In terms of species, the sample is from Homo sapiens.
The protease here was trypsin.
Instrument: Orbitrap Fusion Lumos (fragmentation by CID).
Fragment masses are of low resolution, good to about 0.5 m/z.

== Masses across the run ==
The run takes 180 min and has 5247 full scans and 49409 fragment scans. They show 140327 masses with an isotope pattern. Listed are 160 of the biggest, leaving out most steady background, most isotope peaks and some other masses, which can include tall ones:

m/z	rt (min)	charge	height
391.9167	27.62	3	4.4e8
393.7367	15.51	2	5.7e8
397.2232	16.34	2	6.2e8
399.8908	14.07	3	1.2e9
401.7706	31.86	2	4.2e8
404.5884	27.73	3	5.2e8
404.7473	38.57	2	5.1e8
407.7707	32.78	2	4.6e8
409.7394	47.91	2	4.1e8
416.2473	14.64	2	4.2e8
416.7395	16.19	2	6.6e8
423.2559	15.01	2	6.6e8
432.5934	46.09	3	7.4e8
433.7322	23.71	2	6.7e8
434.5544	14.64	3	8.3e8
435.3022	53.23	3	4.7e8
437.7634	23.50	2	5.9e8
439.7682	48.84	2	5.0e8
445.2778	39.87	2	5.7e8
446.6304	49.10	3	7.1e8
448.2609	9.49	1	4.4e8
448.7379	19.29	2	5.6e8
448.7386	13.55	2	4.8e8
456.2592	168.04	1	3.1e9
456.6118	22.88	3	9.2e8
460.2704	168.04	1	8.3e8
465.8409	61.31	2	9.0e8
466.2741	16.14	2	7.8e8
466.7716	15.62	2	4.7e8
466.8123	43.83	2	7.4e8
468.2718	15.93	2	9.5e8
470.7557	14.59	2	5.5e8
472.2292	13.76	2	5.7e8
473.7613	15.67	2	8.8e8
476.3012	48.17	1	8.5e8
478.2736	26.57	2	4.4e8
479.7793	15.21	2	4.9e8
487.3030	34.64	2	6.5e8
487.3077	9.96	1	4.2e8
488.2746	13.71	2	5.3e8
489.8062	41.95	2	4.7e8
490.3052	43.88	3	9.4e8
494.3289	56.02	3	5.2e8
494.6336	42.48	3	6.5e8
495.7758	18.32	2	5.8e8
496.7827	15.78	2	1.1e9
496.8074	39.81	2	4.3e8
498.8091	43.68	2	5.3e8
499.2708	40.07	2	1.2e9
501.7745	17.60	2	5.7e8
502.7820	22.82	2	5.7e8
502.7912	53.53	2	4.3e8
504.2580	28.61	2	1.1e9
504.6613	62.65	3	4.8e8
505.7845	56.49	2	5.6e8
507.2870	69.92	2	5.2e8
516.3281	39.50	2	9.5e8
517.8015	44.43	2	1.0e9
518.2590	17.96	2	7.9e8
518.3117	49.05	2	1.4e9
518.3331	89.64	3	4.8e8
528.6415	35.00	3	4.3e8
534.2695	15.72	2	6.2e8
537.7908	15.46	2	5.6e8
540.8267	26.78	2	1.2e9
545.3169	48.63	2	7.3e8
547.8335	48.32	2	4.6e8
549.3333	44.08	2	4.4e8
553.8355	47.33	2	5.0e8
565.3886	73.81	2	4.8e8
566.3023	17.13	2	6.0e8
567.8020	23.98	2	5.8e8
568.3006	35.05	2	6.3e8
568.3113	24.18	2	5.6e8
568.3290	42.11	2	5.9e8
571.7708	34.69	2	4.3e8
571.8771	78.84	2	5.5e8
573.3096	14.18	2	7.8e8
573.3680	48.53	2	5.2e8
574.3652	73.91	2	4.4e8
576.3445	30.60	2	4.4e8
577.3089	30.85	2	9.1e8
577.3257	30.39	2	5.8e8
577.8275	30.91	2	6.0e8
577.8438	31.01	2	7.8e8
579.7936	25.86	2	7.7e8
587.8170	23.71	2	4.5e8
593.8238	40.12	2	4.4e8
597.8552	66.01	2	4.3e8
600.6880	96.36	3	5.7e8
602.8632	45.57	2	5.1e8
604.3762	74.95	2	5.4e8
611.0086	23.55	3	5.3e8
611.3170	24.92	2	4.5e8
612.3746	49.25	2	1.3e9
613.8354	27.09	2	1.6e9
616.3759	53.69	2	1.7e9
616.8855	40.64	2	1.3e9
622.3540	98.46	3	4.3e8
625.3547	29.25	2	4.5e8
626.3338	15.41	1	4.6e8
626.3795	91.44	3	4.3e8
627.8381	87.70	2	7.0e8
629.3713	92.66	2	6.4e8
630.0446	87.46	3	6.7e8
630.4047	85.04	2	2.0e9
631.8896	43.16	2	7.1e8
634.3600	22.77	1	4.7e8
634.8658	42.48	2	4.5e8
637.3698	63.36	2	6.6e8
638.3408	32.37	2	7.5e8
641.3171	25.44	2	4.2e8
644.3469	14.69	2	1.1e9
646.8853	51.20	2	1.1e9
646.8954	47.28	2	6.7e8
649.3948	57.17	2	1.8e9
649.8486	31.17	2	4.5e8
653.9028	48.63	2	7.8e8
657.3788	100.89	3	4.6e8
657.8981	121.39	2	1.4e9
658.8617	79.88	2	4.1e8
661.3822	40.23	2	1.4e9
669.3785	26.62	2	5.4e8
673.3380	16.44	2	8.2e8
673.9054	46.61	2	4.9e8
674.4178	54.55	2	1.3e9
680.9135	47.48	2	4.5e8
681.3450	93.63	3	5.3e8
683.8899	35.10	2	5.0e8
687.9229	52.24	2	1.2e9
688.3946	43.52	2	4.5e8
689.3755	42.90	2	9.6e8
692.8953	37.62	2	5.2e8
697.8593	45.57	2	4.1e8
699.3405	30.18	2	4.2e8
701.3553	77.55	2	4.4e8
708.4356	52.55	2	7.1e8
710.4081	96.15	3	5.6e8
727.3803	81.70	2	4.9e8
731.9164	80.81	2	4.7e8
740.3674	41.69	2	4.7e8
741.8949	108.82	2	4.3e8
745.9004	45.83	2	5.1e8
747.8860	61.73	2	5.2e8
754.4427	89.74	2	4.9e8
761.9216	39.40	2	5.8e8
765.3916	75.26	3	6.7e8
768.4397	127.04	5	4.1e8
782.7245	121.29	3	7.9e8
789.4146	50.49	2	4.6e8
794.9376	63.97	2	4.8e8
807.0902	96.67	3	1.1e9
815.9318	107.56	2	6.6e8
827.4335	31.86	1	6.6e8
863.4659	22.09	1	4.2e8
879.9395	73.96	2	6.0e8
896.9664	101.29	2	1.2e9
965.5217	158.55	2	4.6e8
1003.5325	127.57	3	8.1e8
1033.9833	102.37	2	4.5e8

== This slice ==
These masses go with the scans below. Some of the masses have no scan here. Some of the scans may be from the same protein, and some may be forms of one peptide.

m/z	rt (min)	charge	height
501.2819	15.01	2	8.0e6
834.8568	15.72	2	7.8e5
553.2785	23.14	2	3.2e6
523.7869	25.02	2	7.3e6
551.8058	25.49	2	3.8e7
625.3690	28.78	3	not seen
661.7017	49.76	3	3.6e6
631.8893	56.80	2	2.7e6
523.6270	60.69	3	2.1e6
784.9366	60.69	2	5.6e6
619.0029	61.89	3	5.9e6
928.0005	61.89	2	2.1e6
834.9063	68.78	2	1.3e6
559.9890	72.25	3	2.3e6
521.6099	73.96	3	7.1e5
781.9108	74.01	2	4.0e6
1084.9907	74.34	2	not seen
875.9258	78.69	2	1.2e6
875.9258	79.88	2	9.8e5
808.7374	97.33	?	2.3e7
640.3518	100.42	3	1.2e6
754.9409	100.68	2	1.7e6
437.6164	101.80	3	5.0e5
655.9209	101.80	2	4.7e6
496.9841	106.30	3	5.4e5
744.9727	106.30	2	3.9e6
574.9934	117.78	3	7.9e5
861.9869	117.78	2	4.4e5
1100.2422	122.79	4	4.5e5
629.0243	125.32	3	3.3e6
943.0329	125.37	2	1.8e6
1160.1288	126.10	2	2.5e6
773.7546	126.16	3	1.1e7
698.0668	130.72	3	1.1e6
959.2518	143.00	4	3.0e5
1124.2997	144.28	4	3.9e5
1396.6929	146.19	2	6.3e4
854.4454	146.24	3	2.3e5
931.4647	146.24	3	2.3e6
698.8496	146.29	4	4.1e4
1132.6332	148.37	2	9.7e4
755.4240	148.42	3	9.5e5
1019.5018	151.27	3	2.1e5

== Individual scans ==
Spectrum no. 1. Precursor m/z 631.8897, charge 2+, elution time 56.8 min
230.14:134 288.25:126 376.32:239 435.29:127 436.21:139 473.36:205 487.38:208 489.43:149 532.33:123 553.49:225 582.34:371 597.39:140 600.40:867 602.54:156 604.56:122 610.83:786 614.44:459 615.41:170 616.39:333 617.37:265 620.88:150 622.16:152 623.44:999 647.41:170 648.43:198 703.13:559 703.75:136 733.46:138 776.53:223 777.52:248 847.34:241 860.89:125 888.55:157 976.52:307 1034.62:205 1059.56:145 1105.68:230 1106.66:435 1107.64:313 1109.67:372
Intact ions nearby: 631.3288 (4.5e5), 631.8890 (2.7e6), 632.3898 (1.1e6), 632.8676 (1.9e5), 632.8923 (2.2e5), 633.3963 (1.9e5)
First choice: [+229.1629]-SGIESALK[+229.1629] (0.85); or [+229.1629]-QEISSLK[+229.1629] (0.10)
More than one sequence is compatible with the scan.
From: Intraflagellar transport protein 57 homolog (IFT57, Q9NWB7)
Marked peaks for the leading candidate: 616.39: b4 | 376.32: y1 | 776.53: y5 | 487.38: b3 | 647.41: y4 | 489.43: y2

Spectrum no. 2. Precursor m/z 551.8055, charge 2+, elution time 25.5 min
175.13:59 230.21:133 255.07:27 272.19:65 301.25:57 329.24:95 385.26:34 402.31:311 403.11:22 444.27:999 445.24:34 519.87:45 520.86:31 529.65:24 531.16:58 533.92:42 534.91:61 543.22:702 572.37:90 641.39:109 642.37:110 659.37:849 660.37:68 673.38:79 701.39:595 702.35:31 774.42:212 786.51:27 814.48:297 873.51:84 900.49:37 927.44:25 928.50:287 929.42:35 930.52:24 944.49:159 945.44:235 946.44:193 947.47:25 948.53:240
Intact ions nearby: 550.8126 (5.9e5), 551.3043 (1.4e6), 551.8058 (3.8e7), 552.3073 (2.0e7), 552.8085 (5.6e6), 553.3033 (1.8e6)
First choice: [+229.1629]-VDQEINR (0.99)
From: Guanine nucleotide-binding protein subunit alpha-15 (GNA15, P30679)
Marked peaks: 444.27: b2 | 659.37: y5 | 543.22: precursor-H2O++ | 701.39: b4 | 402.31: y3 | 814.48: b5 | 928.50: b6 | 774.42: y6 | 642.37: y5-NH3 | 641.39: y5-H2O | 329.24: b1 | 572.37: b3 | 673.38: a4 | 660.37: y5 M+1 | 272.19: y2-NH3 | 175.13: y1 | 531.16: y4 | 301.25: a1 | 900.49: a6 | 929.42: b6 M+1 | 385.26: y3-NH3 | 445.24: b2 M+1 | 702.35: b4 M+1 | 786.51: a5 | 403.11: y3 M+1

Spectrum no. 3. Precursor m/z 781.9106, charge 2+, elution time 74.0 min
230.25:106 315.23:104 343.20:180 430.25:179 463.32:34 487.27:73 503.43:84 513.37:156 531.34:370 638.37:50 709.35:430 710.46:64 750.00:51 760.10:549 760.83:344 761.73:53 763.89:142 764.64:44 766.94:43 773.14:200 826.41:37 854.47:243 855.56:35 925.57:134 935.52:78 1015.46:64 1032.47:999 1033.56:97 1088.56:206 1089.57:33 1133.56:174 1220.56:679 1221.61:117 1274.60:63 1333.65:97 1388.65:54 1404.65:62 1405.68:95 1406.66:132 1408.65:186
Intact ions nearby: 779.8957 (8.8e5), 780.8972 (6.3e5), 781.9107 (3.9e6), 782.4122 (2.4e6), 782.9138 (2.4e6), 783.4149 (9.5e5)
First choice: [+229.1629]-ISTPPEAYWNR (0.99)
From: N-acetyllactosaminide beta-1,3-N-acetylglucosaminyltransferase 2 (B3GNT2, Q9NY97)
Marked peaks: 1032.47: y8 | 1220.56: y10 | 709.35: y5 | 531.34: b3 | 854.47: b6 | 1088.56: b8 | 773.14: precursor-H2O++ | 343.20: b1 | 430.25: b2 | 1133.56: y9 | 513.37: b3-H2O | 925.57: b7 | 1221.61: y10 M+1 | 315.23: a1 | 1033.56: y8 M+1 | 503.43: a3 | 935.52: y7 | 710.46: y5 M+1 | 1015.46: y8-NH3 | 1274.60: b9 | 1388.65: b10 | 638.37: y4 | 826.41: a6 | 855.56: b6 M+1 | 1089.57: b8 M+1

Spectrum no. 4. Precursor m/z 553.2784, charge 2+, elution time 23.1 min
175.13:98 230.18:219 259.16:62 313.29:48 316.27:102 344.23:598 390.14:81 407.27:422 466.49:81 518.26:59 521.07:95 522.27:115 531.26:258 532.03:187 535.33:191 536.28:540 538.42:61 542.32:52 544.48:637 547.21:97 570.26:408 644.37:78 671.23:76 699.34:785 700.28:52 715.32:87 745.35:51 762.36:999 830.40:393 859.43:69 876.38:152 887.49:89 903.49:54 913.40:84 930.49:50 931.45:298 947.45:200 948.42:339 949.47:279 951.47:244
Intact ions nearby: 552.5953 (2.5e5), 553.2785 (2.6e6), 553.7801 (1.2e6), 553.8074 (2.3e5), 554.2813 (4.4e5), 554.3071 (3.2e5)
First choice: [+229.1629]-NPEEMTR (0.98)
From: Tubulin-specific chaperone D (TBCD, Q9BTW9)
Marked peaks: 762.36: y6 | 699.34: b4 | 544.48: precursor-H2O++ | 344.23: b1 | 536.28: y4 | 407.27: y3 | 570.26: b3 | 830.40: b5 | 931.45: b6 | 316.27: a1 | 175.13: y1 | 913.40: b6-H2O | 390.14: y3-NH3 | 259.16: y2-NH3 | 518.26: y4-H2O | 903.49: a6 | 542.32: a3 | 700.28: b4 M+1 | 745.35: y6-NH3

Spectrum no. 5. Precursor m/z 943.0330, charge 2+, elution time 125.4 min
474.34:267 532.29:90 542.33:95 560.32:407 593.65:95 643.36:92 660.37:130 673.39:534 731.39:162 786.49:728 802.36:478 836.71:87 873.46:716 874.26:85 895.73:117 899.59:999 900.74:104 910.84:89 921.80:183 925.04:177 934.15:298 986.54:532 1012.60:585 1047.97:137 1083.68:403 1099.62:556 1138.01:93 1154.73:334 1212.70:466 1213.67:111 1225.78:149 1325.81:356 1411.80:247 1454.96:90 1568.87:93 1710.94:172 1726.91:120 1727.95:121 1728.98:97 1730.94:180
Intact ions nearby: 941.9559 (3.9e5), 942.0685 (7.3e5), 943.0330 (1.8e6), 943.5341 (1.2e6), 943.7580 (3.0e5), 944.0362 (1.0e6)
First choice: [+229.1629]-SNELLLLAAAGEGLER (0.99)
From: Mitochondrial protein C2orf69 (C2orf69, Q8N8R5)
Marked peaks: 899.59: b6 | 786.49: b5 | 873.46: y9 | 1012.60: b7 | 1099.62: y11 | 673.39: b4 | 986.54: y10 | 802.36: y8 | 1212.70: y12 | 560.32: b3 | 1083.68: b8 | 1325.81: y13 | 1154.73: b9 | 934.15: precursor-H2O++ | 474.34: y4 | 1411.80: b12 | 1710.94: b15 | 731.39: y7 | 1225.78: b10 | 660.37: y6 | 1213.67: y12 M+1 | 900.74: b6 M+1 | 542.33: b3-H2O | 1568.87: y15 | 643.36: y6-NH3 | 1454.96: y14 | 532.29: a3 | 874.26: y9 M+1

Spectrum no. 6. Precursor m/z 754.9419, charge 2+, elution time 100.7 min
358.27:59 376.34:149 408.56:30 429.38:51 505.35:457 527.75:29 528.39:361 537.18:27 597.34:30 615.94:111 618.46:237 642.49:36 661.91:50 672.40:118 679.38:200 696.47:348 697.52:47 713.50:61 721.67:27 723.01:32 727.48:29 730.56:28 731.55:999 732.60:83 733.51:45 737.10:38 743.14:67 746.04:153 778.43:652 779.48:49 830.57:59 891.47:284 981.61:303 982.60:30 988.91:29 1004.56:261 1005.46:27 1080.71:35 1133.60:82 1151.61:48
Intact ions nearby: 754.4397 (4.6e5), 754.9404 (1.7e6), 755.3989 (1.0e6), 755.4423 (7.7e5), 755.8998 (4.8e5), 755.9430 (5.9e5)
First choice: [+229.1629]-QAVC[+47.9847]VLIEK[+229.1629] (0.90)
From: Tubulin-specific chaperone D (TBCD, Q9BTW9)
Marked peaks: 731.55: y4 | 778.43: b5 | 505.35: y2 | 528.39: b3 | 981.61: y6 | 891.47: b6 | 1004.56: b7 | 618.46: y3 | 679.38: b4 | 746.04: precursor-H2O++ | 376.34: y1 | 732.60: y4 M+1 | 1133.60: b8 | 713.50: y4-H2O | 830.57: y5 | 429.38: b2 | 779.48: b5 M+1 | 1151.61: y8 | 1080.71: y7 | 982.60: y6 M+1 | 1005.46: b7 M+1

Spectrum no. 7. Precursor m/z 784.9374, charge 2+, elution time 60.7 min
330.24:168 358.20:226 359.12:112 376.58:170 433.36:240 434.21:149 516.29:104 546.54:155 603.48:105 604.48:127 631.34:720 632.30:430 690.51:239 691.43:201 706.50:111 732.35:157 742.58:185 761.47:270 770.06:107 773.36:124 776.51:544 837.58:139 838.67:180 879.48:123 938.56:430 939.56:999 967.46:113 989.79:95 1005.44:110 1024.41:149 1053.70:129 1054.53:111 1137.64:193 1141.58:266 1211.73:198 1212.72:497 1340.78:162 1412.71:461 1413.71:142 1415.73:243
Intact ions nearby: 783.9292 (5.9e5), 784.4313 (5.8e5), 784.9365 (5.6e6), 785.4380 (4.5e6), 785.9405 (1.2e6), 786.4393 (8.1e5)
First choice: [+229.1629]-QASDTFSGIGK[+229.1629] (0.99)
From: Adipogenesis regulatory factor (ADIRF, Q15847)
Marked peaks: 631.34: b4 | 938.56: y7 | 433.36: y2 | 690.51: y5 | 358.20: b1 | 1211.73: y10 | 376.58: y1 | 330.24: a1 | 732.35: b5 | 546.54: y3 | 837.58: y6 | 1053.70: y8 | 879.48: b6 | 1005.44: b8-H2O | 603.48: y4 | 516.29: b3

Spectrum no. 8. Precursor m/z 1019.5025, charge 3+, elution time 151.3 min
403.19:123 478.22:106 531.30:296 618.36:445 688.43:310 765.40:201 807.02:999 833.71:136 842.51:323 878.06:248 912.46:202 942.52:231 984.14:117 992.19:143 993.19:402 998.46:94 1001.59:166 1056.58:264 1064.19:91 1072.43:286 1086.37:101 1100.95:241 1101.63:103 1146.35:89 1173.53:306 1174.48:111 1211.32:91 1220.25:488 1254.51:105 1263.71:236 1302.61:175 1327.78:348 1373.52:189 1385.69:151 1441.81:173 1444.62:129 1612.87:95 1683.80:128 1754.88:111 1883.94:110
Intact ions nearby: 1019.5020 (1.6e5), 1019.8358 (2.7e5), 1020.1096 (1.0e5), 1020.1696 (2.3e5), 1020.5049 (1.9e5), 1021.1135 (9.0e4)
First choice: [+229.1629]-TM[+15.9949]PIGPDVSLENLAAETC[+57.0215]FFSGADLR (0.99)
From: ATPase family gene 2 protein homolog B (AFG2B, Q9BVQ7)
Marked peaks: 807.02: b13++ | 1220.25: b20++ | 618.36: y6 | 993.19: b17++ | 1327.78: b23++ | 842.51: b6 or b14++ | 688.43: b4 | 1173.53: y10 | 531.30: y5 | 1072.43: y9 | 1056.58: b8 | 878.06: b15++ | 1263.71: b21++ | 942.52: b16++ | 912.46: y8 | 765.40: y7 | 1373.52: y12 | 1302.61: y11 | 1441.81: b25++ | 1385.69: b11 | 992.19: y18-H2O++ | 833.71: b14-H2O++ | 1444.62: y13 | 1683.80: b14 | 403.19: y3 | 984.14: b17-H2O++ | 1174.48: y10 M+1 | 1754.88: b15 | 1883.94: b16 | 478.22: b2 | 1254.51: b21-H2O++ | 1612.87: b13 | 1064.19: b18-H2O++ | 1211.32: b20-H2O++

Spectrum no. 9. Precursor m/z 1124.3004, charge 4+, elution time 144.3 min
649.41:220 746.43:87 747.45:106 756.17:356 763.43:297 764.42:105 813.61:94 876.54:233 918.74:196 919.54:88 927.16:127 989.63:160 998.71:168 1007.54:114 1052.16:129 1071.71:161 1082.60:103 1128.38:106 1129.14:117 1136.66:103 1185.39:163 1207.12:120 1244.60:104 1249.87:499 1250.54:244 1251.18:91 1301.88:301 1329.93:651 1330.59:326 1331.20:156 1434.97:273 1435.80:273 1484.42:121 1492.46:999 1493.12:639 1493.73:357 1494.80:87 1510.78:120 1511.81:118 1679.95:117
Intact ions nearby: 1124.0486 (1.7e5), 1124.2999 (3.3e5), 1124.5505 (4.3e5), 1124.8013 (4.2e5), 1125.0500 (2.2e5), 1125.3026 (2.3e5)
First choice: [+229.1629]-STYC[+57.0215]LLN[+0.9840]GLTDRDLC[+57.0215]ELNEC[+57.0215]PLDPGGYFIINGSEK[+229.1629] isolated at M+1 (0.90)
From: DNA-directed RNA polymerase II subunit RPB2 (POLR2B, P30876)
Marked peaks: 1492.46: b23++ | 1329.93: b20++ | 1249.87: b19++ | 756.17: y12++ | 763.43: y5 | 1434.97: b22++ or y23++ | 876.54: y6 | 649.41: y4 | 918.74: y15++ | 998.71: y16++ | 1185.39: b18++ | 1071.71: b16++ | 989.63: y7 | 927.16: b14++ | 1510.78: y12 | 1511.81: y12 M+1 | 1128.38: b17++ | 764.42: y5 M+1 | 1136.66: y8 | 1082.60: b7 | 813.61: y13++ | 746.43: y5-NH3

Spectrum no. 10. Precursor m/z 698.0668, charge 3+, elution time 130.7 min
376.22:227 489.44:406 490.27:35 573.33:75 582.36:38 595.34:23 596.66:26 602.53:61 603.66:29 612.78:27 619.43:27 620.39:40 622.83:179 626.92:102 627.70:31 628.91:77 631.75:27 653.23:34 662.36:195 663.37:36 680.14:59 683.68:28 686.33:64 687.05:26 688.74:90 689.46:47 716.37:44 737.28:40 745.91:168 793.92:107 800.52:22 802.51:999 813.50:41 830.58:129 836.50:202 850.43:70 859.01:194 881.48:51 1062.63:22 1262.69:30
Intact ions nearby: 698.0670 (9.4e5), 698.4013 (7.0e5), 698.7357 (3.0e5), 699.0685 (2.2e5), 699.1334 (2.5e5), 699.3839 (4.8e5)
First choice: [+229.1629]-MLGSAFPETVNNLLK[+229.1629] (0.99)
From: HEAT repeat-containing protein 5B (HEATR5B, Q9P2D3)
Marked peaks: 802.51: b13++ | 489.44: y2 | 376.22: y1 | 836.50: b6 | 859.01: b14++ | 622.83: b10-H2O++ | 745.91: b12++ | 830.58: y5 | 688.74: b11++ | 628.91: y9++ | 573.33: b9-H2O++ | 602.53: y3 | 689.46: b5 | 813.50: y5-NH3 | 582.36: b9++ | 490.27: y2 M+1 | 1262.69: b10 | 603.66: y3 M+1 | 1062.63: b8

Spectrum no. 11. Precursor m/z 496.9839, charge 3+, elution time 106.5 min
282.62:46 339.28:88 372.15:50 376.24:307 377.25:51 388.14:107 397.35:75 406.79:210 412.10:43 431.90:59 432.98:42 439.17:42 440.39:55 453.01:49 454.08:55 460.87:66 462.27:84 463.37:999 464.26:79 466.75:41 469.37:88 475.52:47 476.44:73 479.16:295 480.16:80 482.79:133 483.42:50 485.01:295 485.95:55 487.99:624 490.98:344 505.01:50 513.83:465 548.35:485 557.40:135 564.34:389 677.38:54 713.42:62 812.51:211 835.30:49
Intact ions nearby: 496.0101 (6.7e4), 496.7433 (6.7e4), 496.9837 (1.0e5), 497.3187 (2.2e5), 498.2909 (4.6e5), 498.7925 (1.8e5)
First choice: [+229.1629]-EILQVITSK[+229.1629] (0.99)
From: ATPase family gene 2 protein homolog B (AFG2B, Q9BVQ7)
Marked peaks: 463.37: y2 or b6++ | 548.35: b8-H2O++ | 513.83: b7++ | 564.34: y3 | 490.98: precursor-H2O+++ | 376.24: y1 | 812.51: b5 | 406.79: b5++ | 557.40: a3 or b8++ | 339.28: y4++ | 713.42: b4 | 677.38: y4 | 377.25: y1 M+1 | 453.01: y6++ | 282.62: y3++

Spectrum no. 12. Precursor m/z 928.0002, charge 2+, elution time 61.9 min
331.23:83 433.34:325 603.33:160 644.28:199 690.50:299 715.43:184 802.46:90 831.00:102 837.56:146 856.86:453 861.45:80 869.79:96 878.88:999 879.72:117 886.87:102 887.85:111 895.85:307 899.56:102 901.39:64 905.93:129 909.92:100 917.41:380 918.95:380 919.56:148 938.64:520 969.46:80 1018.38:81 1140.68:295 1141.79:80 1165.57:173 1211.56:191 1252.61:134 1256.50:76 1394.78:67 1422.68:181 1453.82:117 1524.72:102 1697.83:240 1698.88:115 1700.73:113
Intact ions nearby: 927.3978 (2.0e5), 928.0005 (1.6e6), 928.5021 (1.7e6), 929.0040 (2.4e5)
Against scan 7, this peptide measures about 286.13 Da heavier. Shared peaks include scan 7's y2, y4, y5, y6, y7 and y10. Shifted by that mass: scan 7's b1 to 644.28 (b4 here), b3 to 802.46 (b6 here), b4 to 917.41 (b7 here), b5 to 1018.38 (b8 here), b6 to 1165.57 (b9 here).
First choice: [+229.1629]-TANQASDTFSGIGK[+229.1629] (0.99)
From: Adipogenesis regulatory factor (ADIRF, Q15847)
Marked peaks: 938.64: y7 | 917.41: b7 | 918.95: precursor-H2O++ | 433.34: y2 | 690.50: y5 | 1140.68: y9 | 644.28: b4 | 1211.56: y10 | 715.43: b5 | 1422.68: b12 | 1165.57: b9 | 603.33: y4 | 837.56: y6 | 1252.61: b10 | 1453.82: y12 | 1524.72: y13 | 899.56: b7-H2O | 802.46: b6 | 331.23: b1 | 1018.38: b8 | 1141.79: y9 M+1 | 1394.78: a12

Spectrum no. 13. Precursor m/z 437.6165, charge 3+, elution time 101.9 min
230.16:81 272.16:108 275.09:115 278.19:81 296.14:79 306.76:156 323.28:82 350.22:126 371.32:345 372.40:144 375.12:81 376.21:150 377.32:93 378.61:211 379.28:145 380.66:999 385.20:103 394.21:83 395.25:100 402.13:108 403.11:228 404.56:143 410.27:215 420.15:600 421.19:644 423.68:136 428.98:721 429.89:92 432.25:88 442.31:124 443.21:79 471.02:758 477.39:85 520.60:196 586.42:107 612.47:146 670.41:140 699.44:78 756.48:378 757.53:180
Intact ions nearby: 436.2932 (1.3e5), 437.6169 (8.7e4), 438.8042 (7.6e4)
First choice: [+229.1629]-ALTALGLAVPR (0.90)
From: ATPase family gene 2 protein homolog B (AFG2B, Q9BVQ7)
Marked peaks: 471.02: b8++ | 756.48: b6 | 371.32: y3 | 520.60: b9++ | 757.53: b6 M+1 | 306.76: y6++ | 612.47: y6 | 350.22: b5++ | 442.31: y4 | 272.16: y2 | 586.42: b4 | 278.19: y5++ | 699.44: b5

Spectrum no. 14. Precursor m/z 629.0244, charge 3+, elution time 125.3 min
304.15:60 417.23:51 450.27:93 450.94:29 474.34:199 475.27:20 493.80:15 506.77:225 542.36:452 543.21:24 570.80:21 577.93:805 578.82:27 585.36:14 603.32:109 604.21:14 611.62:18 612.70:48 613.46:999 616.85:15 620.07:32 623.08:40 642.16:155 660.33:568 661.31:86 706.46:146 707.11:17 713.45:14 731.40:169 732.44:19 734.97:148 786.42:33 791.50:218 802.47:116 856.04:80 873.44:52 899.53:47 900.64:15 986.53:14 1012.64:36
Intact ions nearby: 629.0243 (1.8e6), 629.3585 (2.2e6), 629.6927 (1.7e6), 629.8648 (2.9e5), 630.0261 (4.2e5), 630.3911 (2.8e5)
The same neutral mass as scan 5, at another charge and at about the same time. Shared peaks include scan 5's b6, b7, y4, y6, y7, y8, y9 and y10.
First choice: [+229.1629]-SNELLLLAAAGEGLER (0.99)
From: Mitochondrial protein C2orf69 (C2orf69, Q8N8R5)
Marked peaks: 613.46: b10++ | 577.93: b9++ | 660.33: y6 | 542.36: b8++ | 506.77: b7++ | 791.50: b14++ | 474.34: y4 | 731.40: y7 | 642.16: b11++ | 734.97: b13++ | 706.46: b12++ | 802.47: y8 | 603.32: y5 | 450.27: b6++ | 661.31: y6 M+1 | 856.04: b15++ | 304.15: y2 | 873.44: y9 | 417.23: y3 | 899.53: b6 | 623.08: precursor-H2O+++ | 1012.64: b7 | 786.42: b5 | 475.27: y4 M+1 | 732.44: y7 M+1 | 900.64: b6 M+1 | 986.53: y10 | 604.21: y5 M+1

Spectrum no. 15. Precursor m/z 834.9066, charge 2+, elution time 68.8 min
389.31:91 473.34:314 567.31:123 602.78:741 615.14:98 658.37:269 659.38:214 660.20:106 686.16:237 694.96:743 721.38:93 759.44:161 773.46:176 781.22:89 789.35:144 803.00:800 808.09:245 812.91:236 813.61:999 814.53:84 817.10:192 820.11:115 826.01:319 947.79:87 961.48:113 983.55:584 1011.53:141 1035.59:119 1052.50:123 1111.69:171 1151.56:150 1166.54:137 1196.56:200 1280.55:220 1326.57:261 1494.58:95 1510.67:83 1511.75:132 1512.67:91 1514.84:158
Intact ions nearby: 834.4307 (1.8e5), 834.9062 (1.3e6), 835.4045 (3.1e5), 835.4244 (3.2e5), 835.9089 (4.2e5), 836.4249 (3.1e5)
First choice: [+229.1629]-LC[+57.0215]MSGNC[+57.0215]VETLR (0.90)
From: PH domain leucine-rich repeat-containing protein phosphatase 1 (PHLPP1, O60346)
Marked peaks: 826.01: precursor-H2O++ | 1326.57: y11 | 1280.55: b9 | 759.44: y6-H2O | 1151.56: b8 | 1166.54: y10 | 1052.50: b7 | 1035.59: y9 | 1494.58: b11 | 721.38: b4 | 389.31: y3

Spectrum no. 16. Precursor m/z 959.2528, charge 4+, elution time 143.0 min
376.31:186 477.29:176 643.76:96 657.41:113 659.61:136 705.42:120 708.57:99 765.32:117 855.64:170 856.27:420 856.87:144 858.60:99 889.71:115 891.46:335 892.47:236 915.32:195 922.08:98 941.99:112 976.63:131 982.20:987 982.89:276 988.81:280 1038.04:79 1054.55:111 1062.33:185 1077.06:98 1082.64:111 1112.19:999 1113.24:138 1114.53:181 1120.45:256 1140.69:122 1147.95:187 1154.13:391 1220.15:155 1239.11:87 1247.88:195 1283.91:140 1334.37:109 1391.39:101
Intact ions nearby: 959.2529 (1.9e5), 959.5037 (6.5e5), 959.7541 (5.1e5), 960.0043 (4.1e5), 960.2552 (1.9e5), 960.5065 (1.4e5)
First choice: [+229.1629]-LTK[+229.1629]EEILENWNM[+15.9949]FVGSQATNYGEDLTK[+229.1629] (0.90)
From: Reticulocalbin-1 (RCN1, Q15293)
Marked peaks: 856.27: y14++ | 891.46: y6 | 988.81: b12++ | 892.47: y6 M+1 | 915.32: b11++ | 1247.88: b17++ | 376.31: y1 | 1062.33: b13++ | 477.29: y2 | 705.42: y4 | 765.32: b9++ | 1054.55: y7 | 643.76: b7++

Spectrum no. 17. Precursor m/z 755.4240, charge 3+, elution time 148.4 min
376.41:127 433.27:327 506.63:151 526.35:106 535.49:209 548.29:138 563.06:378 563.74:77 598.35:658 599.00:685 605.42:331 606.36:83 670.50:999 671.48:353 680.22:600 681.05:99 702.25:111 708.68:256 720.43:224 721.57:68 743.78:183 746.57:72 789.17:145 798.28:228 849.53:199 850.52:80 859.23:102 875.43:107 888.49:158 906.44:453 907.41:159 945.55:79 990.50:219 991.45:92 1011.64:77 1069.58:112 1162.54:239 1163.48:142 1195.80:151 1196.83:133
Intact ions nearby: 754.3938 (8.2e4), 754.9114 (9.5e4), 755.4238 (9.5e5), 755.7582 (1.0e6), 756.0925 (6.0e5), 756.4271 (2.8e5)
First choice: [+229.1629]-IITIPPFLAYGEDGDGK[+229.1629] (0.99)
From: Peptidyl-prolyl cis-trans isomerase FKBP9 (FKBP9, O95302)
Marked peaks: 670.50: b4 | 598.35: b9++ | 680.22: b10++ | 906.44: y7 | 563.06: b8++ | 671.48: b4 M+1 | 605.42: y4 | 433.27: y2 | 708.68: b11++ | 798.28: y13++ | 720.43: y5 | 535.49: y8++ | 849.53: y6 | 907.41: y7 M+1 | 888.49: y7-H2O | 1195.80: b9 | 789.17: y13-H2O++ | 548.29: y3 | 1196.83: b9 M+1 | 376.41: y1 | 1069.58: y8 | 526.35: y8-H2O++ | 859.23: b14++ | 606.36: y4 M+1 | 850.52: y6 M+1 | 1011.64: b7 | 721.57: y5 M+1

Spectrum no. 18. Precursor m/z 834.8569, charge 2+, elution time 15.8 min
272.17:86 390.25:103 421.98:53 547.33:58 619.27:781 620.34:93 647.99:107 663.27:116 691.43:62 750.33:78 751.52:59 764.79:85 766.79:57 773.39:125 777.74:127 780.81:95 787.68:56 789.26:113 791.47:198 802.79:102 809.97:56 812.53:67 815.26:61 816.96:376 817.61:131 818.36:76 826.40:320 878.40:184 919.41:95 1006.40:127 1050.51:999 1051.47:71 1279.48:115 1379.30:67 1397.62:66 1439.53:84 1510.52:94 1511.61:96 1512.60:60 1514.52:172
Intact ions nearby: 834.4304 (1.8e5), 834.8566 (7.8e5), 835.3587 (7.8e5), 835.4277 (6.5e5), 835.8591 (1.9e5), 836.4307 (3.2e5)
First choice: [+229.1629]-C[+57.0215]NDMQQSGSC[+57.0215]PR (0.99)
From: RING finger protein unkempt homolog (UNK, Q9C0B0)
Marked peaks: 1050.51: y9 | 619.27: b3 | 791.47: y7 | 878.40: b5 | 1006.40: b6 | 773.39: y7-H2O | 663.27: y6 | 1279.48: y11 | 390.25: b1 | 919.41: y8 | 620.34: b3 M+1 | 272.17: y2 | 750.33: b4 | 1051.47: y9 M+1 | 1397.62: b10

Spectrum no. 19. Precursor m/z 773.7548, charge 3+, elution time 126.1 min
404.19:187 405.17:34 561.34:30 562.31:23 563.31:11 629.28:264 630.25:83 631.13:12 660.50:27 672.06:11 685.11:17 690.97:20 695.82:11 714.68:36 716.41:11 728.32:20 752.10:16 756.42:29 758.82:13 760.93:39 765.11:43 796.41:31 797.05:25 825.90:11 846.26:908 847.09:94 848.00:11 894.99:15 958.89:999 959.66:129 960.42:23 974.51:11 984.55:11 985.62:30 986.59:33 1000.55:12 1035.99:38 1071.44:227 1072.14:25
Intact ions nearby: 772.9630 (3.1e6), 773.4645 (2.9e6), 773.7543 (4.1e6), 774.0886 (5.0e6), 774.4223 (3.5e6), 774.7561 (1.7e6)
First choice: [+229.1629]-LC[+57.0215]DLLGVPRPQLVPQPGAC[+57.0215] (0.90)
From: Tubulin-specific chaperone D (TBCD, Q9BTW9)
Marked peaks: 958.89: b15++ | 846.26: b13++ | 629.28: y6 | 1071.44: b18++ | 404.19: y4 | 630.25: y6 M+1 | 1035.99: b17++ | 405.17: y4 M+1 | 796.41: b12++ | 660.50: y12++

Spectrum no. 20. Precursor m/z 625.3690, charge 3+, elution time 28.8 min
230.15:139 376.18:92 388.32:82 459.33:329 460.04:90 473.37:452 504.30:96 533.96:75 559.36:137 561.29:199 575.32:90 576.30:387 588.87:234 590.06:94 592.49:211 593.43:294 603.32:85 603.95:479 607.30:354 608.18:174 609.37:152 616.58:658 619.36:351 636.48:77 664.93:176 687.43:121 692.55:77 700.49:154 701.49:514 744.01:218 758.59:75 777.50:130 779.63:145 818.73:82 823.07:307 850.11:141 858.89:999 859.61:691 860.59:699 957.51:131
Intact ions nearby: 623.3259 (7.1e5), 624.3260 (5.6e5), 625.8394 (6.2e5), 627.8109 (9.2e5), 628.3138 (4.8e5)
First choice: [+229.1629]-SASAGPAGESK[+229.1629]PK[+229.1629] (0.99)
From: E3 ubiquitin-protein ligase RNF10 (RNF10, Q8N5U6)
Marked peaks: 701.49: b11++ | 473.37: y2 | 619.36: precursor-H2O+++ | 459.33: y4++ | 744.01: y11++ | 664.93: y9++ | 700.49: y10++ or b6 | 779.63: y12++ | 957.51: b9 | 376.18: y1 | 575.32: a5 | 603.32: b5 | 388.32: b2 | 636.48: y8++ | 692.55: b11-H2O++

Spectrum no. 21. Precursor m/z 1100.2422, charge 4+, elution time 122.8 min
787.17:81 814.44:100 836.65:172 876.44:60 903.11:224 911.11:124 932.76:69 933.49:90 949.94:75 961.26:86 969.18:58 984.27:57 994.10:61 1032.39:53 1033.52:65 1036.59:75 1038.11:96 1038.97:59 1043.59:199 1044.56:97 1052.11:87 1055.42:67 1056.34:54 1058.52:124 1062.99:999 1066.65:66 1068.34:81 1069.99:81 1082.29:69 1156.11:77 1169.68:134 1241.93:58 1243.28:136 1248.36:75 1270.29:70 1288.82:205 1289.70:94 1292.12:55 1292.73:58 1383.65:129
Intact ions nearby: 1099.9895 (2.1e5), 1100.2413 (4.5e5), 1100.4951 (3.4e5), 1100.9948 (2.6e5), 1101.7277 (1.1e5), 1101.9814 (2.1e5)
First choice: none found

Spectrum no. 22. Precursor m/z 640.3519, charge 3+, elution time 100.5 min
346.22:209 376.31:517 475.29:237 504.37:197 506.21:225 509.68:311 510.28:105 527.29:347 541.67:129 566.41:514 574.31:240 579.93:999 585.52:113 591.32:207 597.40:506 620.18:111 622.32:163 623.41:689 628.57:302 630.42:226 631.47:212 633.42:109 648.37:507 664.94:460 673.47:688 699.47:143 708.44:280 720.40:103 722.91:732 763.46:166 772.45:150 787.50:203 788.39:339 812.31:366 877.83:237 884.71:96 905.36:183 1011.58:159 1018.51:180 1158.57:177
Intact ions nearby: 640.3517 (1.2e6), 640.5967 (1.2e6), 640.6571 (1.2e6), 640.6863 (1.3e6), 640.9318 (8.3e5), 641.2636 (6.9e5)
First choice: [+229.1629]-FQQSSFGFLGSQK[+229.1629] (0.99)
From: Stomatin-like protein 1 (STOML1, Q9UBI4)
Marked peaks: 579.93: b8++ | 376.31: y1 | 648.37: y4 | 664.94: b10++ | 574.31: y3-NH3 | 630.42: y4-H2O | 506.21: b7++ | 591.32: y3 | 504.37: y2 | 1158.57: b8 | 1011.58: b7 | 633.42: b3 | 720.40: b4

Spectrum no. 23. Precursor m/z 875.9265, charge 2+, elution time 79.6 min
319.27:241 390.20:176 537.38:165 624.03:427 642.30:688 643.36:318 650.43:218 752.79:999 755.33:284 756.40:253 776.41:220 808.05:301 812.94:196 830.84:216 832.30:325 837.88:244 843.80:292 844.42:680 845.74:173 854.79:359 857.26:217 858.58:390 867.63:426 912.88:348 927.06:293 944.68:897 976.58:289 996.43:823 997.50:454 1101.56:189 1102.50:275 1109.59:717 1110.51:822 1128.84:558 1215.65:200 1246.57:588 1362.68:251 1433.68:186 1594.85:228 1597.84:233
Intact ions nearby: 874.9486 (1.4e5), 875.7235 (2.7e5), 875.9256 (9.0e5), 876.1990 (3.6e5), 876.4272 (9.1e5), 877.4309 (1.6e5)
First choice: [+229.1629]-C[+57.0215]FLGC[+57.0215]ELPPEGSR (0.99)
From: Endothelial protein C receptor (PROCR, Q9UNN8)
Marked peaks: 996.43: b6 | 1109.59: b7 | 642.30: y6 | 997.50: b6 M+1 | 643.36: y6 M+1 | 755.33: y7 | 319.27: y3 | 650.43: b3 | 1101.56: y10 | 390.20: b1 | 537.38: b2

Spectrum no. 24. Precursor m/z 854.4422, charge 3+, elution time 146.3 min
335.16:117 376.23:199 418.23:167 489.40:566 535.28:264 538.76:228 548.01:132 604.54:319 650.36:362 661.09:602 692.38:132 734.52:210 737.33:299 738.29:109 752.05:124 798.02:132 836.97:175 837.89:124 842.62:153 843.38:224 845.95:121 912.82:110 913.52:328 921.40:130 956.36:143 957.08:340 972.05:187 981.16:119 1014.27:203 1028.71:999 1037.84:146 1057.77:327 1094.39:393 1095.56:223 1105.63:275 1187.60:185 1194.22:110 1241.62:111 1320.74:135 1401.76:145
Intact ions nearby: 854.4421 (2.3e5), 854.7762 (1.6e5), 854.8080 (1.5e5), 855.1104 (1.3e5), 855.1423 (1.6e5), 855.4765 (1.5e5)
First choice: [+229.1629]-STPPGPQTVLIFDELSDSLC[+57.0215]R (0.90)
From: Mitochondrial intermediate peptidase (MIPEP, Q99797)
Marked peaks: 661.09: b11++ | 1094.39: y9 | 650.36: y5 | 1057.77: b18++ | 604.54: b10++ | 737.33: y6 | 535.28: y4 | 1095.56: y9 M+1 | 734.52: y12++ or b12++ | 1014.27: b17++ | 418.23: b2 | 956.36: b16++ | 1320.74: b11 | 548.01: y9++ or b9++ | 335.16: y2 | 1241.62: y10 | 1194.22: b20++ | 912.82: b15++ | 738.29: y6 M+1

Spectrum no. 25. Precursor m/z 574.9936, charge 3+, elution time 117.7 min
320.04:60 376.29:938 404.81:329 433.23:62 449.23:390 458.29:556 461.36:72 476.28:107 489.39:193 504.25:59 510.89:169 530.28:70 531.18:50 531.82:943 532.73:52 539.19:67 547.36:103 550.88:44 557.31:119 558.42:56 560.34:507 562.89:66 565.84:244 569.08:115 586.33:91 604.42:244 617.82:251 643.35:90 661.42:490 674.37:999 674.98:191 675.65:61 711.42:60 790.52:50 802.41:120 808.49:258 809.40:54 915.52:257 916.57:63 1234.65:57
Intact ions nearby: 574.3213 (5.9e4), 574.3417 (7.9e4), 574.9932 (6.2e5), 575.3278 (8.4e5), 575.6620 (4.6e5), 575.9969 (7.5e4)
First choice: [+229.1629]-DAAVDTLFGDLK[+229.1629] (0.99)
From: Nuclear prelamin A recognition factor (NARF, Q9UHQ1)
Marked peaks: 674.37: b11++ | 531.82: b8++ | 376.29: y1 | 458.29: b7++ | 560.34: b9++ | 661.42: y4 | 449.23: b7-H2O++ | 404.81: y5++ | 808.49: y5 | 915.52: b7 | 617.82: b10++ | 604.42: y3 | 489.39: y2 | 802.41: b6 | 586.33: b4 | 643.35: y4-H2O | 461.36: y6++ | 916.57: b7 M+1 | 1234.65: b10 | 809.40: y5 M+1 | 790.52: y5-H2O

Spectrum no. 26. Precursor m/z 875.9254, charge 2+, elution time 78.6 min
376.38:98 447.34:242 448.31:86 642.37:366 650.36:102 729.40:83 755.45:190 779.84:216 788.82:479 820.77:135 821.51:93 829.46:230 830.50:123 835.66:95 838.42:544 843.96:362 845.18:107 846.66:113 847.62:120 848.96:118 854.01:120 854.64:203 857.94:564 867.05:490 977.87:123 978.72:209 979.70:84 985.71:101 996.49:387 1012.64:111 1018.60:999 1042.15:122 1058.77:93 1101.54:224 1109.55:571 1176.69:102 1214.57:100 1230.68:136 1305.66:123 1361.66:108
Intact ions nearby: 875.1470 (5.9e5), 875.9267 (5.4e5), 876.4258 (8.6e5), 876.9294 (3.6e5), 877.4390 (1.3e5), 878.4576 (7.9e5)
The same precursor as scan 23. The peaks in common include scan 23's b3, b6, b7, y6, y7 and y10.
First choice: [+229.1629]-C[+57.0215]FLGC[+57.0215]ELPPEGSR (0.99)
From: Endothelial protein C receptor (PROCR, Q9UNN8)
Marked peaks: 1109.55: b7 | 867.05: precursor-H2O++ | 996.49: b6 | 642.37: y6 | 1101.54: y10 | 755.45: y7 | 1361.66: y12 | 650.36: b3 | 1214.57: y11

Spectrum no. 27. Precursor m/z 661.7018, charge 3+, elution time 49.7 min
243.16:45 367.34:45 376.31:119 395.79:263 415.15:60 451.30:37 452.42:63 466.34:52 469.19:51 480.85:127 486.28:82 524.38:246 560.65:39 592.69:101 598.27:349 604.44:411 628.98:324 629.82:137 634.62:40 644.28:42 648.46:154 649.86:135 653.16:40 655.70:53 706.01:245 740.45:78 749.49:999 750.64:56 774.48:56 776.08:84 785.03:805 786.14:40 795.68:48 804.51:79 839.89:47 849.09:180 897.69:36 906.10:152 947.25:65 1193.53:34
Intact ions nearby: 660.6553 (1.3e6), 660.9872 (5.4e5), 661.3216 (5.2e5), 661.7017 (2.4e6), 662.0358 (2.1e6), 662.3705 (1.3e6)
First choice: TANQASDTFSGIGK[+229.1629]K[+229.1629] (0.99)
From: Adipogenesis regulatory factor (ADIRF, Q15847)
Marked peaks: 749.49: y10++ | 785.03: y11++ | 604.44: y13+++ | 598.27: y7++ | 524.38: y6++ | 706.01: y9++ | 849.09: y12++ | 648.46: y8++ | 906.10: y13++ | 480.85: y5++ | 376.31: y1 | 776.08: y11-H2O++ | 486.28: b5 | 804.51: b14++ | 740.45: y10-H2O++ | 452.42: y4++ | 415.15: b4 | 795.68: b14-H2O++ | 367.34: y2++ | 1193.53: b12

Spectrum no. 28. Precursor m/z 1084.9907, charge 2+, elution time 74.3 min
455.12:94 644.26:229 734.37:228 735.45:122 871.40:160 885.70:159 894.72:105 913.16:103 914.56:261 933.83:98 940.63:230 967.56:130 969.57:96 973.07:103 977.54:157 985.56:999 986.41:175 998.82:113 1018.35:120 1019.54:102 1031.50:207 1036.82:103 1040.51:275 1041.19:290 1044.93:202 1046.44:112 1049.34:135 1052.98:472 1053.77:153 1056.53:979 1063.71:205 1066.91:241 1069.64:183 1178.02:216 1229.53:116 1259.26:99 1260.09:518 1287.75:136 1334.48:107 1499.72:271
First choice: [+229.1629]-AGAPDEAVC[+57.0215]GENVSQIYC[+57.0215] (0.60)
From: Tubulin-specific chaperone D (TBCD, Q9BTW9), if the peptide is right
Marked peaks: 1499.72: b13 | 940.63: b8 | 1069.64: y9 | 1229.53: y10 | 455.12: y3

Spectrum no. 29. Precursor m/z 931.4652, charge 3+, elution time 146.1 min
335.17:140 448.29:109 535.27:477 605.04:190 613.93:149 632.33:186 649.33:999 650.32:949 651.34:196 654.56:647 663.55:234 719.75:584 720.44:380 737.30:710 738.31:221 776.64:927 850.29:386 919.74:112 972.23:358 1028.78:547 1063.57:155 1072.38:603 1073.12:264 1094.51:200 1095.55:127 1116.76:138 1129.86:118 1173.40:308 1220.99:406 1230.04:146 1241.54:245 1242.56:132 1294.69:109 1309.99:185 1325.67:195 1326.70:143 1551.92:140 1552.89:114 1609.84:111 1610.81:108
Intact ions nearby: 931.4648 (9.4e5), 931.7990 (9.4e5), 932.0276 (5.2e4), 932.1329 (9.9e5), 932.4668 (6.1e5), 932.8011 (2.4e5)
Relative to scan 24, the neutral mass is about 231.07 Da heavier. The two peak together, so the shorter may have broken off the longer in the ion source. The peaks in common include scan 24's y2, y4, y5, y6, y9 and y10. Moved by the same mass, divided by the ion's charge: that scan's b2 to 649.33 (b4 here), b10++ to 719.75 (b12++ here), b11 to 1551.92 (b13 here), b11++ to 776.64 (b13++ here), b15++ to 1028.78 (b17++ here).
First choice: [+229.1629]-AC[+57.0215]STPPGPQTVLIFDELSDSLC[+57.0215]R (0.90)
From: Mitochondrial intermediate peptidase (MIPEP, Q99797)
Marked peaks: 649.33: b4 | 650.32: y5 | 776.64: b13++ | 737.30: y6 | 654.56: b11-H2O++ | 1072.38: b18++ or y19++ | 719.75: b12++ | 1028.78: b17++ | 535.27: y4 | 850.29: y7 or b14++ | 972.23: b16++ | 1173.40: b20++ | 1241.54: y10 | 663.55: b11++ | 738.31: y6 M+1 | 1094.51: y9 | 651.34: y5 M+1 | 1325.67: b11 | 632.33: y5-H2O | 1309.99: b22++ | 613.93: b10++ | 1230.04: b21++ | 1326.70: b11 M+1 | 335.17: y2 | 1551.92: b13 | 1242.56: y10 M+1 | 1095.55: y9 M+1 | 1129.86: b19++ | 1552.89: b13 M+1 | 448.29: y3

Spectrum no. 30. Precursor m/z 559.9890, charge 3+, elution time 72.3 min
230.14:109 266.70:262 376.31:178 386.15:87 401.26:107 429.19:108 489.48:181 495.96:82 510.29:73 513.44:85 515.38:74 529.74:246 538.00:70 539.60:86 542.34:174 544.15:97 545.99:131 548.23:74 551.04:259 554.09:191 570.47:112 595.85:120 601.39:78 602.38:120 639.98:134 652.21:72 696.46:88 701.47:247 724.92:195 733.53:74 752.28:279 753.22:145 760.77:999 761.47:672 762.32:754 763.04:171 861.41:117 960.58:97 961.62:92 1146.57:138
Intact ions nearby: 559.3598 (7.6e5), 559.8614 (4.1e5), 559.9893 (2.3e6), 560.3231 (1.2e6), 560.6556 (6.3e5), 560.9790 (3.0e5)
First choice: [+229.1629]-GLLGMC[+57.0215]VGEK[+229.1629]R (0.99)
From: Peptidyl-prolyl cis-trans isomerase FKBP9 (FKBP9, O95302)
Marked peaks: 752.28: b10++ | 266.70: y2++ | 701.47: b5 | 554.09: precursor-H2O+++ | 489.48: y6++ | 542.34: a4 | 1146.57: b9 | 639.98: y9++ | 545.99: y7-H2O++ | 861.41: b6 | 570.47: b4 | 960.58: b7 | 696.46: y10++ | 513.44: b3 | 515.38: y2-NH3

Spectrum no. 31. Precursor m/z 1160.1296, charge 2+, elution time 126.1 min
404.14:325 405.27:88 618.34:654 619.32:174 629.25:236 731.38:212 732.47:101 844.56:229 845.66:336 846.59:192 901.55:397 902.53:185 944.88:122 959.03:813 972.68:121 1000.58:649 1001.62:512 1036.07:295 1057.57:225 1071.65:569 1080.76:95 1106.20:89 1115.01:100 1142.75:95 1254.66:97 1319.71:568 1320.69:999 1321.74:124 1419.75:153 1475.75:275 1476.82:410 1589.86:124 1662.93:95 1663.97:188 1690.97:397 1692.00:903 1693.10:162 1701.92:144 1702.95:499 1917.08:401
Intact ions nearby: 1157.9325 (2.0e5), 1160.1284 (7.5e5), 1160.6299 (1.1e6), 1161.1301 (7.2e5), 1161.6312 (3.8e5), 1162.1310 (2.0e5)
Same neutral mass as scan 19, in a different charge state and at about the same time. Shared peaks include scan 19's b15++, b17++, y4 and y6.
First choice: [+229.1629]-LC[+57.0215]DLLGVPRPQLVPQPGAC[+57.0215] (0.90)
From: Tubulin-specific chaperone D (TBCD, Q9BTW9)
Marked peaks: 959.03: b15++ | 618.34: b3 | 1000.58: b7 | 1319.71: y12 | 1001.62: b7 M+1 | 901.55: b6 | 1690.97: b13 | 404.14: y4 | 1036.07: b17++ | 1475.75: y14 | 629.25: y6 | 844.56: b5 | 731.38: b4 | 902.53: b6 M+1 | 619.32: b3 M+1 | 1701.92: y16 | 972.68: a7 | 732.47: b4 M+1 | 1662.93: a13 | 405.27: y4 M+1

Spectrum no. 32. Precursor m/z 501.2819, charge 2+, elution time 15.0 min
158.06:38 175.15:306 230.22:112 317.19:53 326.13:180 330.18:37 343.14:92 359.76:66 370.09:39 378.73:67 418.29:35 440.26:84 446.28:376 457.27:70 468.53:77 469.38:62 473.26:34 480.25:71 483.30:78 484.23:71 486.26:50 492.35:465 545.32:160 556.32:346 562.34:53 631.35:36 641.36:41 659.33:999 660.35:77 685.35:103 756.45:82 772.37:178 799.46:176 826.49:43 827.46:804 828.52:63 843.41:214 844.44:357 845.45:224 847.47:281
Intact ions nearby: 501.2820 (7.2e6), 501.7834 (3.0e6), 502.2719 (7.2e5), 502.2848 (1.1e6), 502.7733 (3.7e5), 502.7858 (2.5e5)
First choice: [+229.1629]-SEVNPAR (0.99)
From: Mitotic checkpoint serine/threonine-protein kinase BUB1 (BUB1, O43683)
Marked peaks: 659.33: b4 | 827.46: b6 | 492.35: precursor-H2O++ | 446.28: b2 | 556.32: y5 | 175.15: y1 | 326.13: y3-NH3 | 799.46: a6 | 545.32: b3 | 685.35: y6 | 343.14: y3 or y6++ | 440.26: y4-NH3 | 756.45: b5 | 660.35: b4 M+1 | 457.27: y4 | 828.52: b6 M+1 | 317.19: b1 | 641.36: b4-H2O | 158.06: y1-NH3 | 631.35: a4 | 418.29: a2

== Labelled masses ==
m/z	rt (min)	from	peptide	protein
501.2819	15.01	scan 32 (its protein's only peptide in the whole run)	[+229.1629]-SEVNPAR	BUB1 (rests on one peptide)
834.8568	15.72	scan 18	[+229.1629]-C[+57.0215]NDMQQSGSC[+57.0215]PR	UNK
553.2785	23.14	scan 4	[+229.1629]-NPEEMTR	TBCD
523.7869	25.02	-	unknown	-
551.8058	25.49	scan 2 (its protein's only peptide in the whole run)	[+229.1629]-VDQEINR	GNA15 (rests on one peptide)
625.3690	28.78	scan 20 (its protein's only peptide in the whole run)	[+229.1629]-SASAGPAGESK[+229.1629]PK[+229.1629]	RNF10 (rests on one peptide)
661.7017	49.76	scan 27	TANQASDTFSGIGK[+229.1629]K[+229.1629]	ADIRF
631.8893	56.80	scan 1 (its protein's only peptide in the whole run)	[+229.1629]-SGIESALK[+229.1629]	IFT57 (rests on one peptide)
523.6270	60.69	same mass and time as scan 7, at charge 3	[+229.1629]-QASDTFSGIGK[+229.1629]	ADIRF
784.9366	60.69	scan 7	[+229.1629]-QASDTFSGIGK[+229.1629]	ADIRF
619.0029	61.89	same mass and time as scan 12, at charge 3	[+229.1629]-TANQASDTFSGIGK[+229.1629]	ADIRF
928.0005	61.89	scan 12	[+229.1629]-TANQASDTFSGIGK[+229.1629]	ADIRF
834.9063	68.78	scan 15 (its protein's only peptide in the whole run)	[+229.1629]-LC[+57.0215]MSGNC[+57.0215]VETLR	PHLPP1 (rests on one peptide)
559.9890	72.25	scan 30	[+229.1629]-GLLGMC[+57.0215]VGEK[+229.1629]R	FKBP9
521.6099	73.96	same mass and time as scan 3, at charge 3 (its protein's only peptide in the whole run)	[+229.1629]-ISTPPEAYWNR	B3GNT2 (rests on one peptide)
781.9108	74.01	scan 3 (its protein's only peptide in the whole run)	[+229.1629]-ISTPPEAYWNR	B3GNT2 (rests on one peptide)
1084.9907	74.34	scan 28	[+229.1629]-AGAPDEAVC[+57.0215]GENVSQIYC[+57.0215] (uncertain)	TBCD, if the peptide is right
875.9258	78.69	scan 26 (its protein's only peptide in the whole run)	[+229.1629]-C[+57.0215]FLGC[+57.0215]ELPPEGSR	PROCR (rests on one peptide)
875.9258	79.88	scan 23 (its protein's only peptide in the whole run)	[+229.1629]-C[+57.0215]FLGC[+57.0215]ELPPEGSR	PROCR (rests on one peptide)
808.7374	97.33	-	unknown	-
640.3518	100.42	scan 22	[+229.1629]-FQQSSFGFLGSQK[+229.1629]	STOML1
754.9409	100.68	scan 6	[+229.1629]-QAVC[+47.9847]VLIEK[+229.1629]	TBCD
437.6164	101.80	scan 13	[+229.1629]-ALTALGLAVPR	AFG2B
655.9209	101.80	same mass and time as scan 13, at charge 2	[+229.1629]-ALTALGLAVPR	AFG2B
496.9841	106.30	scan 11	[+229.1629]-EILQVITSK[+229.1629]	AFG2B
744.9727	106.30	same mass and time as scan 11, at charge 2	[+229.1629]-EILQVITSK[+229.1629]	AFG2B
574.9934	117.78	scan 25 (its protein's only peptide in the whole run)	[+229.1629]-DAAVDTLFGDLK[+229.1629]	NARF (rests on one peptide)
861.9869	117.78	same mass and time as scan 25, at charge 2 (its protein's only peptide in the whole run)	[+229.1629]-DAAVDTLFGDLK[+229.1629]	NARF (rests on one peptide)
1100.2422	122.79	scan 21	unknown	-
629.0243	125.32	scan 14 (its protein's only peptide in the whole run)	[+229.1629]-SNELLLLAAAGEGLER	C2orf69 (rests on one peptide)
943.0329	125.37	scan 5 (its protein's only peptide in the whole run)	[+229.1629]-SNELLLLAAAGEGLER	C2orf69 (rests on one peptide)
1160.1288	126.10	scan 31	[+229.1629]-LC[+57.0215]DLLGVPRPQLVPQPGAC[+57.0215]	TBCD
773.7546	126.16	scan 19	[+229.1629]-LC[+57.0215]DLLGVPRPQLVPQPGAC[+57.0215]	TBCD
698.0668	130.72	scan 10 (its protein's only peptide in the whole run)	[+229.1629]-MLGSAFPETVNNLLK[+229.1629]	HEATR5B (rests on one peptide)
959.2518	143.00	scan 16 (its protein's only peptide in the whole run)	[+229.1629]-LTK[+229.1629]EEILENWNM[+15.9949]FVGSQATNYGEDLTK[+229.1629]	RCN1 (rests on one peptide)
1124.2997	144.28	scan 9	[+229.1629]-STYC[+57.0215]LLN[+0.9840]GLTDRDLC[+57.0215]ELNEC[+57.0215]PLDPGGYFIINGSEK[+229.1629] isolated at M+1	POLR2B
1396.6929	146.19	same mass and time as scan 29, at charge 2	[+229.1629]-AC[+57.0215]STPPGPQTVLIFDELSDSLC[+57.0215]R	MIPEP
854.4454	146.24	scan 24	[+229.1629]-STPPGPQTVLIFDELSDSLC[+57.0215]R	MIPEP
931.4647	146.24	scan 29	[+229.1629]-AC[+57.0215]STPPGPQTVLIFDELSDSLC[+57.0215]R	MIPEP
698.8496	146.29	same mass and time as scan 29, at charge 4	[+229.1629]-AC[+57.0215]STPPGPQTVLIFDELSDSLC[+57.0215]R	MIPEP
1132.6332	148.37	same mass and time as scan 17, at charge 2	[+229.1629]-IITIPPFLAYGEDGDGK[+229.1629]	FKBP9
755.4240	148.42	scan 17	[+229.1629]-IITIPPFLAYGEDGDGK[+229.1629]	FKBP9
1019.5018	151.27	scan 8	[+229.1629]-TM[+15.9949]PIGPDVSLENLAAETC[+57.0215]FFSGADLR	AFG2B

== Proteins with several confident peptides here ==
- Scans 4, 6, 19 and 31: 3 peptides of Tubulin-specific chaperone D (TBCD, Q9BTW9). These scans cover residues 678-686, 766-772 and 1174-1192 of its 1192 residues. Scan 28 may belong here too.
- Scans 7, 12 and 27: 3 peptides of Adipogenesis regulatory factor (ADIRF, Q15847). These scans cover residues 57-71 of its 76 residues.
- Scans 8, 11 and 13: 3 peptides of ATPase family gene 2 protein homolog B (AFG2B, Q9BVQ7). These scans cover residues 225-235, 376-384 and 668-693 of its 753 residues.
- Scans 17 and 30: 2 peptides of Peptidyl-prolyl cis-trans isomerase FKBP9 (FKBP9, O95302). These scans cover residues 209-236 of its 570 residues.
- Scans 24 and 29: 2 peptides of Mitochondrial intermediate peptidase (MIPEP, Q99797). These scans cover residues 95-117 of its 713 residues.